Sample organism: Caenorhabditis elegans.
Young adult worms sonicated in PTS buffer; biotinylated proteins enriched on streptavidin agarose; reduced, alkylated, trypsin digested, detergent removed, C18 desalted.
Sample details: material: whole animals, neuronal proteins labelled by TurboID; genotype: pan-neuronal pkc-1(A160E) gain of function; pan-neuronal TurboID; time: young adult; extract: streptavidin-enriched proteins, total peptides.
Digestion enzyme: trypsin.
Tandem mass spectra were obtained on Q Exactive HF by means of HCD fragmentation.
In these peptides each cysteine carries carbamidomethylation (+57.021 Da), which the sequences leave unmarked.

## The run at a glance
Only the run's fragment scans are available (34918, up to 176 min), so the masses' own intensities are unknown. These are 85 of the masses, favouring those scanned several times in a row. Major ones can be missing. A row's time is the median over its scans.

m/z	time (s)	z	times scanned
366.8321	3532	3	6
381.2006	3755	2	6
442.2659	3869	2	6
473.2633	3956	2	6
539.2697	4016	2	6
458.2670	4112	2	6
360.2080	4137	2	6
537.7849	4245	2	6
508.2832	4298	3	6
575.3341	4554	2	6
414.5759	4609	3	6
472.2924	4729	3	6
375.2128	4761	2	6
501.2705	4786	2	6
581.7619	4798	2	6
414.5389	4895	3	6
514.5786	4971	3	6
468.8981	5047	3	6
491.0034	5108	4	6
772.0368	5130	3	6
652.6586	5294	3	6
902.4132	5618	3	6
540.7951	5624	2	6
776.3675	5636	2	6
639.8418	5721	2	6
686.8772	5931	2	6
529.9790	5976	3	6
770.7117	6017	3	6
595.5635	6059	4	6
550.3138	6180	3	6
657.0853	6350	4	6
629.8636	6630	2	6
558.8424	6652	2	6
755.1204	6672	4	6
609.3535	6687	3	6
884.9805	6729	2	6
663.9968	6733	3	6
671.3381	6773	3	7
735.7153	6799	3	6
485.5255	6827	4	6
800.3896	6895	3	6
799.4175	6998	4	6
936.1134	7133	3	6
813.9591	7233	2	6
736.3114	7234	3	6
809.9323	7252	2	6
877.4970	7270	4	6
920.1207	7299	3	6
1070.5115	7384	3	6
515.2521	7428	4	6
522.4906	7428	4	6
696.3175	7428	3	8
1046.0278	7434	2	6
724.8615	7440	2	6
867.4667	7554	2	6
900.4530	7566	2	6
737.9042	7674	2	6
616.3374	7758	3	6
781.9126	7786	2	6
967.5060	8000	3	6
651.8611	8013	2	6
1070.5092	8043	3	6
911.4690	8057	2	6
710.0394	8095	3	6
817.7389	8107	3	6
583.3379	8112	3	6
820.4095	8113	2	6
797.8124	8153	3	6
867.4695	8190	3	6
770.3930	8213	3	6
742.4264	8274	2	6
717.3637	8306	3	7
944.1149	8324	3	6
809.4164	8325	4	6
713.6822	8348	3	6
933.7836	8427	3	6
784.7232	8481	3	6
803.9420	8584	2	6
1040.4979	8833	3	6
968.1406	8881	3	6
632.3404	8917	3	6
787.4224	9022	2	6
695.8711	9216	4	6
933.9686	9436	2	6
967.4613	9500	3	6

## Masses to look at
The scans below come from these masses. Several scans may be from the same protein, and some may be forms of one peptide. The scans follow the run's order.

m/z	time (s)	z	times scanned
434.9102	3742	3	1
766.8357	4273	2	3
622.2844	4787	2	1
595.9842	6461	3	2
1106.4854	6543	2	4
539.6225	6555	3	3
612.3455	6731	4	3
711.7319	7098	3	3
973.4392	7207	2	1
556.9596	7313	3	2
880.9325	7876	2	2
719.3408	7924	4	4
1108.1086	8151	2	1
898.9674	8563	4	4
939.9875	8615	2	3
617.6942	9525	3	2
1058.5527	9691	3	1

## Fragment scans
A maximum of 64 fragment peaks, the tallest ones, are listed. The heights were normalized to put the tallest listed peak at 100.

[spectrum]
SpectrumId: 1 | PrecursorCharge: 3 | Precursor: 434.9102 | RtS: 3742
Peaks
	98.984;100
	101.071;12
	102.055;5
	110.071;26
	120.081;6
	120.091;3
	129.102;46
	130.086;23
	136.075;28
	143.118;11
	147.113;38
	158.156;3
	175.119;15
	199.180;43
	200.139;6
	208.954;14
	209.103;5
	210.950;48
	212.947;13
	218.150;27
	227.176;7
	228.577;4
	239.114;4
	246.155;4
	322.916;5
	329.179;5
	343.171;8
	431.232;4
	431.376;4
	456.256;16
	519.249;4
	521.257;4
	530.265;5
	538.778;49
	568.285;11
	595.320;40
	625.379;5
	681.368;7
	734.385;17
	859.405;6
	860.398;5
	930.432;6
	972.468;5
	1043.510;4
Best hit: ILARDPQYQAK
ID confidence: 0.99
Protein: Probable 3-hydroxyisobutyrate dehydrogenase, mitochondrial (B0250.5, Q9XTI0)
Explained peaks: 538.778 (y9++), 129.102 (y1-H2O), 199.180 (a2), 595.320 (y10++), 147.113 (y1), 136.075 (immonium Y), 218.150 (y2), 130.086 (y1-NH3), 734.385 (y6), 456.256 (internal LARD), 101.071 (immonium Q), 343.171 (internal ARD), 227.176 (b2), 200.139 (y2-H2O), 329.179 (y3-NH3), 530.265 (y9-NH3++)

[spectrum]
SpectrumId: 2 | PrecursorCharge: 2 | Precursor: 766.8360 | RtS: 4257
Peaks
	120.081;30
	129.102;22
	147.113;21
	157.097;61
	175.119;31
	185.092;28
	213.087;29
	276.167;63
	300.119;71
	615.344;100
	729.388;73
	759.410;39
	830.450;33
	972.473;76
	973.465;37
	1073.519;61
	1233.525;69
Best hit: SPDCTNENPLETR
ID confidence: 0.99
Protein: Sodium/potassium-transporting ATPase subunit alpha (eat-6, P90735)
Explained peaks: 615.344 (y5), 972.473 (y8), 729.388 (y6), 300.119 (b3), 276.167 (y2), 157.097 (a2), 1073.519 (y9), 175.119 (y1), 213.087 (internal PD), 185.092 (b2)

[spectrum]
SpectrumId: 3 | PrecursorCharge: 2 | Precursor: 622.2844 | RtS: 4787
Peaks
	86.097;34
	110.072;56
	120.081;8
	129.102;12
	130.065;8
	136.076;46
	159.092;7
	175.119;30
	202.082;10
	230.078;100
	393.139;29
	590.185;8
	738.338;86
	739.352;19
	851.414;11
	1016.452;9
Best hit: DNYLPSTYDR
ID confidence: 0.90
Protein: Uncharacterized protein (CELE_R13H4.2, A5Z2W3)
Explained peaks: 230.078 (b2), 738.338 (y6), 136.076 (immonium Y), 86.097 (immonium L/I), 175.119 (y1), 393.139 (b3), 851.414 (y7), 202.082 (a2)

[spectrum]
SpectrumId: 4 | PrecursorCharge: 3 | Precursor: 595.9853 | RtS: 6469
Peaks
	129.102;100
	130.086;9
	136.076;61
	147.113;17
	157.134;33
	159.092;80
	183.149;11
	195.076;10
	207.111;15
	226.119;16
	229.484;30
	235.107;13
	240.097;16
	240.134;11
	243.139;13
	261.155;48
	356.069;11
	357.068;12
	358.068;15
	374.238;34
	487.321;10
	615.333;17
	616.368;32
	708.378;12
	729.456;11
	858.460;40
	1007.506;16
Best hit: QELWNEKEIEILNK
ID confidence: 0.99
Protein: Obg-like ATPase 1 (ola-1, P91917)
Explained peaks: 129.102 (y1-H2O), 159.092 (immonium W), 261.155 (y2), 374.238 (y3), 616.368 (y5), 615.333 (y10++), 147.113 (y1), 240.097 (b2-H2O), 708.378 (y11++), 729.456 (y6), 487.321 (y4), 130.086 (y1-NH3)

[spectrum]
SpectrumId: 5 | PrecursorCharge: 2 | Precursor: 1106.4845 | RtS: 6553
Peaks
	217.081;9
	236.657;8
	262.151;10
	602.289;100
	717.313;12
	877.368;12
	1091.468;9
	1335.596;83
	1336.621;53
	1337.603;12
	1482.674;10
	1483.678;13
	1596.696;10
Best hit: SEAQAENFPFCTIDPNESR
ID confidence: 0.90
Protein: Obg-like ATPase 1 (ola-1, P91917)
Explained peaks: 602.289 (y5), 1335.596 (y11), 1483.678 (y12 isotope), 717.313 (y6), 877.368 (b8), 1482.674 (y12), 1596.696 (y13), 262.151 (y2), 1091.468 (y9), 217.081 (b2)

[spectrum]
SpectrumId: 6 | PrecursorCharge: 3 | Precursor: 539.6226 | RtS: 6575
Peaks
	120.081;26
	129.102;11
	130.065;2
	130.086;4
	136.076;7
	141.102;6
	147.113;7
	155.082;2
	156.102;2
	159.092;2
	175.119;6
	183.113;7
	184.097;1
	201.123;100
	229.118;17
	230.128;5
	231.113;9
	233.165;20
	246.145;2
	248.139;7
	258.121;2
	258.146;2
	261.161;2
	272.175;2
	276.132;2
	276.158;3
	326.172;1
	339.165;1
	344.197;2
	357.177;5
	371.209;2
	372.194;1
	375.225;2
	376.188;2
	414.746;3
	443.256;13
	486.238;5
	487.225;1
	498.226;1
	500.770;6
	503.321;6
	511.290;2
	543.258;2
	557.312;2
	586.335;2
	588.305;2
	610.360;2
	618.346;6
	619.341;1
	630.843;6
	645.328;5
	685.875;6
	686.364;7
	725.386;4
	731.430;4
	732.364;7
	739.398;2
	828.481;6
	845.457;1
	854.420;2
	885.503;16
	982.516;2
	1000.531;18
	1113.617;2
Best hit: DLQFIDGPLDKVEK
ID confidence: 0.99
Protein: Obg-like ATPase 1 (ola-1, P91917)
Explained peaks: 201.123 (a2), 120.081 (immonium F), 233.165 (internal FI-CO), 1000.531 (y9), 229.118 (b2), 885.503 (y8), 443.256 (y8++), 129.102 (y1-H2O), 732.364 (b6), 686.364 (y12-NH3++), 147.113 (y1), 503.321 (y4), 618.346 (y5), 630.843 (y11++), 685.875 (y12-H2O++), 828.481 (y7), 500.770 (y9++), 357.177 (b3), 486.238 (b4-H2O), 130.086 (y1-NH3), 731.430 (y6), 276.158 (y2), 414.746 (y7++), 258.146 (y2-H2O), 261.161 (internal FI), 155.082 (internal GP), 557.312 (y10++), 1113.617 (y10), 982.516 (y9-H2O), 376.188 (internal FID), 375.225 (y3), 326.172 (internal PLD), 339.165 (b3-H2O)

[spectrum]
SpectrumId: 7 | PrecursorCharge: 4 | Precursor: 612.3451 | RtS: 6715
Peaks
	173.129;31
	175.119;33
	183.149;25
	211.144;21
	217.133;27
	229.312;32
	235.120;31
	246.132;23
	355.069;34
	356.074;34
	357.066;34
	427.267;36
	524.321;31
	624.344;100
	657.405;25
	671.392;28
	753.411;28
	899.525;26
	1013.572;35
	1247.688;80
Best hit: GQKIPIFSASGLPHNEIAAQIVR
ID confidence: 0.90
Protein: V-type proton ATPase subunit B 1 (vha-12, Q19626)
Explained peaks: 624.344 (y11++), 1247.688 (y11), 427.267 (b4), 1013.572 (y9), 175.119 (y1), 235.120 (internal PH), 524.321 (b5), 899.525 (y8), 183.149 (internal IP-CO), 657.405 (y6), 211.144 (internal IP)

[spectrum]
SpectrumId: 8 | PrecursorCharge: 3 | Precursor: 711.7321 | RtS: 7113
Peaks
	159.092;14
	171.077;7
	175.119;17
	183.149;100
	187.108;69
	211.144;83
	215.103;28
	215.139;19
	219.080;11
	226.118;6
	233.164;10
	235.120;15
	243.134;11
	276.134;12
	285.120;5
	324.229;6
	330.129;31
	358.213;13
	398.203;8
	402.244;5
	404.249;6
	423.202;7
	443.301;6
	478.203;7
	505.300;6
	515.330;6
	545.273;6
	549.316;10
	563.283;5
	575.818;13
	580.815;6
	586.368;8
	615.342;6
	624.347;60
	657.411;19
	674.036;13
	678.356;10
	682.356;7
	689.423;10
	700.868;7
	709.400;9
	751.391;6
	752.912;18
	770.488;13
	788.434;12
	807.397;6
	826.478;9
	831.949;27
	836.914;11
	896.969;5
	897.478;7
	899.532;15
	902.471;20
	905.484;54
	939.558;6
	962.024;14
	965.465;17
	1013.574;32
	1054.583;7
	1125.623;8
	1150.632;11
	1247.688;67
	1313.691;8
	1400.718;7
Compared with scan 7, this peptide measures about 313.18 Da lighter. Shared peaks include that scan's y1, y6, y8, y9, y11 and y11++. Moved by the same mass: that scan's b5 to 211.144 (b2 here).
Best hit: IPIFSASGLPHNEIAAQIVR
ID confidence: 0.99
Protein: V-type proton ATPase subunit B 1 (vha-12, Q19626)
Explained peaks: 183.149 (a2), 211.144 (b2), 1247.688 (y11), 624.347 (y11++), 905.484 (y17++), 1013.574 (y9), 831.949 (y16++), 657.411 (y6), 752.912 (y14++), 175.119 (y1), 235.120 (internal PH), 899.532 (y8), 962.024 (y18++), 358.213 (internal PIF), 770.488 (y7), 575.818 (y10++), 674.036 (y19+++), 788.434 (y15++), 1150.632 (y10), 709.400 (y13++), 586.368 (y5), 897.478 (y17-NH3++ isotope), 478.203 (internal PHNE), 682.356 (b13++), 615.342 (y11-H2O++), 324.229 (b3), 515.330 (y4), 896.969 (y17-NH3++)
Likely co-fragmented peptide: EILPQTGNWEGTEEFLNR/3 at m/z 711.68, with 243.134 (b2), 402.244 (y3), 549.316 (y4), 678.356 (y5), 807.397 (y6), 965.465 (y8)

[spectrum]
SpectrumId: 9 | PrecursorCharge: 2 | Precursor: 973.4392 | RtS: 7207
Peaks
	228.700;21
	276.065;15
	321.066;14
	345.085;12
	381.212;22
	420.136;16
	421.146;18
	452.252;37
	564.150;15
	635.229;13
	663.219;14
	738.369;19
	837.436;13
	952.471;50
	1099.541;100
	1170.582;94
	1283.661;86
Best hit: GADCCVLAFDVTNAASFK
ID confidence: 0.99
Protein: Ras-related protein Rab-7a (rab-7, Q23146)
Explained peaks: 1099.541 (y10), 1170.582 (y11), 1283.661 (y12), 952.471 (y9), 452.252 (y4), 381.212 (y3), 738.369 (y7), 420.136 (internal CCV), 564.150 (b5), 276.065 (internal DC), 321.066 (internal CC), 663.219 (b6), 837.436 (y8), 635.229 (a6)

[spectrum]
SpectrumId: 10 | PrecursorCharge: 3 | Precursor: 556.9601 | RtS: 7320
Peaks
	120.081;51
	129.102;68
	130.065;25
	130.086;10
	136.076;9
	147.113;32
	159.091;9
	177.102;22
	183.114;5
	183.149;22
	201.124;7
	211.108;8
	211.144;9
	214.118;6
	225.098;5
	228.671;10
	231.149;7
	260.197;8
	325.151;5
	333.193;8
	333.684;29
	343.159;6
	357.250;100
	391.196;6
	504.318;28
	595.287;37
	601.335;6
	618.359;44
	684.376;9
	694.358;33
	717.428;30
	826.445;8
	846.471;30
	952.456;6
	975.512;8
Best hit: GFKFDVEEVNFPLK
ID confidence: 0.99
Protein: Sodium/potassium-transporting ATPase subunit alpha (eat-6, P90735)
Explained peaks: 357.250 (y3), 129.102 (y1-H2O), 120.081 (immonium F), 618.359 (y5), 595.287 (b5), 694.358 (b6), 147.113 (y1), 846.471 (y7), 717.428 (y6), 504.318 (y4), 183.149 (internal PL-CO), 177.102 (a2), 130.086 (y1-NH3), 211.144 (internal PL), 260.197 (y2), 975.512 (y8), 333.193 (b3), 391.196 (internal KFD), 601.335 (y5-NH3), 214.118 (internal VN), 343.159 (internal EVN), 325.151 (internal EVN-H2O)

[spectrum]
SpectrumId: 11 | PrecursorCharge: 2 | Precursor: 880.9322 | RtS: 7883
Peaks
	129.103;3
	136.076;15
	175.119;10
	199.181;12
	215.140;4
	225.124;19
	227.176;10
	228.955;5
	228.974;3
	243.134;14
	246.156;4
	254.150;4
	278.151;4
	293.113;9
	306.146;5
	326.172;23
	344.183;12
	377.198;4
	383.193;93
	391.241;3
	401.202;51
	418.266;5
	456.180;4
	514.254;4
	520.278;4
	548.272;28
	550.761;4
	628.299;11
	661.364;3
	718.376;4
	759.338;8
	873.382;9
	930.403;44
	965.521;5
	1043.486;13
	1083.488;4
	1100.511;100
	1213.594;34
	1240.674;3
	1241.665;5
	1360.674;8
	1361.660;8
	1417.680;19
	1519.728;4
Best hit: [Acetyl]-SLTGFIGLGNMGGHMAR
ID confidence: 0.99
Protein: Probable 3-hydroxyisobutyrate dehydrogenase, mitochondrial (B0250.5, Q9XTI0)
Explained peaks: 1100.511 (y11), 383.193 (b4-H2O), 401.202 (b4), 930.403 (y9), 1213.594 (y12), 548.272 (b5), 326.172 (b3-H2O), 225.124 (b2-H2O), 1417.680 (y14), 243.134 (b2), 1043.486 (y10), 344.183 (b3), 628.299 (y6), 175.119 (y1), 873.382 (y8), 759.338 (y7), 1360.674 (y13), 306.146 (internal TGF), 550.761 (y11++), 520.278 (a5), 1083.488 (y11-NH3), 215.140 (a2), 246.156 (y2), 514.254 (y4), 718.376 (b7), 377.198 (y3), 661.364 (b6)

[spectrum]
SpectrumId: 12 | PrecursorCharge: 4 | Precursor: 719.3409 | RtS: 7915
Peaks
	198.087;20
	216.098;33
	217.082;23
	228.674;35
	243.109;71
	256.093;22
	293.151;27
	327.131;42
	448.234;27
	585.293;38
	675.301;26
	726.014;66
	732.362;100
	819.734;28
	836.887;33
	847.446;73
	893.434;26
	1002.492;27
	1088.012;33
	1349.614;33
Best hit: GASEGQGLGNAFLSHVSACDALFHLCR
ID confidence: 0.90
Protein: Obg-like ATPase 1 (ola-1, P91917)
Explained peaks: 732.362 (y5), 243.109 (internal GQG), 327.131 (b4-H2O), 585.293 (y4), 216.098 (b3), 1088.012 (y19++), 1349.614 (y11), 836.887 (y14++), 448.234 (y3), 293.151 (y4++), 1002.492 (y17++), 893.434 (y15++), 675.301 (y11++), 217.082 (internal SE), 198.087 (b3-H2O)

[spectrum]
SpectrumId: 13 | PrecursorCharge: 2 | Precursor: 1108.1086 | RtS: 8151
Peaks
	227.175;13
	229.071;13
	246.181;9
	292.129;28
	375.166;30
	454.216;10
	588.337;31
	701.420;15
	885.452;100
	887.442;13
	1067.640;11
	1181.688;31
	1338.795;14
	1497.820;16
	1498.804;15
Best hit: LIYQTVCGVNGPLVILNDVK
ID confidence: 0.90
Protein: V-type proton ATPase subunit B 1 (vha-12, Q19626)
Explained peaks: 588.337 (y5), 1181.688 (y11), 1497.820 (y14), 701.420 (y6), 227.175 (b2), 1067.640 (y10), 246.181 (y2)

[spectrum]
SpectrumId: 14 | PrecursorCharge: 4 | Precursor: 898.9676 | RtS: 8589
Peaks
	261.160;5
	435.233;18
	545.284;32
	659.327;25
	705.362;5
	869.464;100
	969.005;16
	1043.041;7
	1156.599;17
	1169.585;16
Best hit: IFN[Deamidated]GSGKPIDKGPPVLAEDFLDINGQPINPWSR
ID confidence: 0.75
Protein: V-type proton ATPase subunit B 1 (vha-12, Q19626), if the peptide is right
Explained peaks: 869.464 (y7), 545.284 (y4), 659.327 (y5), 435.233 (y7++), 1156.599 (b22++), 969.005 (b19++), 261.160 (b2), 705.362 (b7)

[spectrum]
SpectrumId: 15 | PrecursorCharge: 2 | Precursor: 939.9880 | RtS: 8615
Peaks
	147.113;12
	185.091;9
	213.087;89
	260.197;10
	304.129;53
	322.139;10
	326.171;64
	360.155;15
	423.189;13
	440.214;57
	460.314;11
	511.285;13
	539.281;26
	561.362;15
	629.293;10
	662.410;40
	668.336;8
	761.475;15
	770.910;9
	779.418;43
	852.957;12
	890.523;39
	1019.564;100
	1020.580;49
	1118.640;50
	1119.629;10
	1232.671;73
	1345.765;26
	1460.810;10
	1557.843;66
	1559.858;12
Best hit: SSFPDLNVEEVTTSLLK
ID confidence: 0.99
Protein: Polysaccharide biosynthesis domain-containing protein (CELE_Y54E5A.5, Q9XWK2)
Explained peaks: 1019.564 (y9), 213.087 (internal PD), 1232.671 (y11), 1557.843 (y14), 326.171 (internal PDL), 440.214 (internal PDLN), 304.129 (b3-H2O), 1118.640 (y10), 779.418 (y14++), 662.410 (y6), 890.523 (y8), 539.281 (internal PDLNV), 1345.765 (y12), 761.475 (y7), 561.362 (y5), 360.155 (internal FPD), 147.113 (y1), 852.957 (y15++), 460.314 (y4), 629.293 (b6-H2O), 260.197 (y2), 322.139 (b3), 770.910 (y14-NH3++), 185.091 (internal PD-CO)

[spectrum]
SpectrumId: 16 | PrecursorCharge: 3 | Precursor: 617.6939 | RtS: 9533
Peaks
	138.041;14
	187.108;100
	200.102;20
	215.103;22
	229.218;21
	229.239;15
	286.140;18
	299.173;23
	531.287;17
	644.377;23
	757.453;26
Best hit: DVAVQAVVAQILLNAAQK
ID confidence: 0.90
Protein: Peptidase_M16 domain-containing protein (ucr-2.1, G5EDD1)
Explained peaks: 187.108 (a2), 757.453 (y7), 644.377 (y6), 299.173 (internal AVQ), 215.103 (b2), 200.102 (internal QA), 286.140 (b3), 531.287 (y5)

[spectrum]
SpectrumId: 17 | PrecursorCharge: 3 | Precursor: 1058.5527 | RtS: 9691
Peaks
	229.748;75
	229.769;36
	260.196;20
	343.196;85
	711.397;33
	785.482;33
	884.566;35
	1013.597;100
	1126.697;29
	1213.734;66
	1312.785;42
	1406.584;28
Best hit: TIQPGTLCMDSSTIDQIVSLEVAQAAALLK
ID confidence: 0.90
Protein: Probable 3-hydroxyisobutyrate dehydrogenase, mitochondrial (B0250.5, Q9XTI0)
Explained peaks: 1013.597 (y10), 343.196 (b3), 1213.734 (y12), 1312.785 (y13), 884.566 (y9), 785.482 (y8), 711.397 (b7), 1126.697 (y11), 260.196 (y2)

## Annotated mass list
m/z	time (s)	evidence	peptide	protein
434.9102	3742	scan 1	ILARDPQYQAK	B0250.5
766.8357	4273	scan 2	SPDCTNENPLETR	eat-6
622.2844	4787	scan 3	DNYLPSTYDR	Uncharacterized protein (A5Z2W3)
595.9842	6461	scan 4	QELWNEKEIEILNK	ola-1
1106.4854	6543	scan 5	SEAQAENFPFCTIDPNESR	ola-1
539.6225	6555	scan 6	DLQFIDGPLDKVEK	ola-1
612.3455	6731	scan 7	GQKIPIFSASGLPHNEIAAQIVR	vha-12
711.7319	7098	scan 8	IPIFSASGLPHNEIAAQIVR	vha-12
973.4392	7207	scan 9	GADCCVLAFDVTNAASFK	rab-7
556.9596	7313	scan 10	GFKFDVEEVNFPLK	eat-6
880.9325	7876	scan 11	[Acetyl]-SLTGFIGLGNMGGHMAR	B0250.5
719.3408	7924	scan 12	GASEGQGLGNAFLSHVSACDALFHLCR	ola-1
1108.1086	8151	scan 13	LIYQTVCGVNGPLVILNDVK	vha-12
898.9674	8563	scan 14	IFN[Deamidated]GSGKPIDKGPPVLAEDFLDINGQPINPWSR (uncertain)	vha-12, if the peptide is right
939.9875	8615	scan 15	SSFPDLNVEEVTTSLLK	Polysaccharide biosynthesis domain-containing protein (Q9XWK2)
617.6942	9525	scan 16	DVAVQAVVAQILLNAAQK	ucr-2.1
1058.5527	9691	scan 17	TIQPGTLCMDSSTIDQIVSLEVAQAAALLK	B0250.5

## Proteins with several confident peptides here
- Scans 1, 11 and 17: 3 peptides of Probable 3-hydroxyisobutyrate dehydrogenase, mitochondrial (B0250.5, Q9XTI0). These scans cover residues 2-18, 84-113 and 275-285 of its 299 residues.
- Scans 2 and 10: 2 peptides of Sodium/potassium-transporting ATPase subunit alpha (eat-6, P90735). These scans cover residues 206-218 and 541-554 of its 996 residues.
- Scans 4, 5, 6 and 12: 4 peptides of Obg-like ATPase 1 (ola-1, P91917). These scans cover residues 44-62, 98-124, 155-168 and 200-213 of its 395 residues.
- Scans 7, 8 and 13: 3 peptides of V-type proton ATPase subunit B 1 (vha-12, Q19626). These scans cover residues 27-46 and 168-190 of its 491 residues. Scan 14 may belong here too.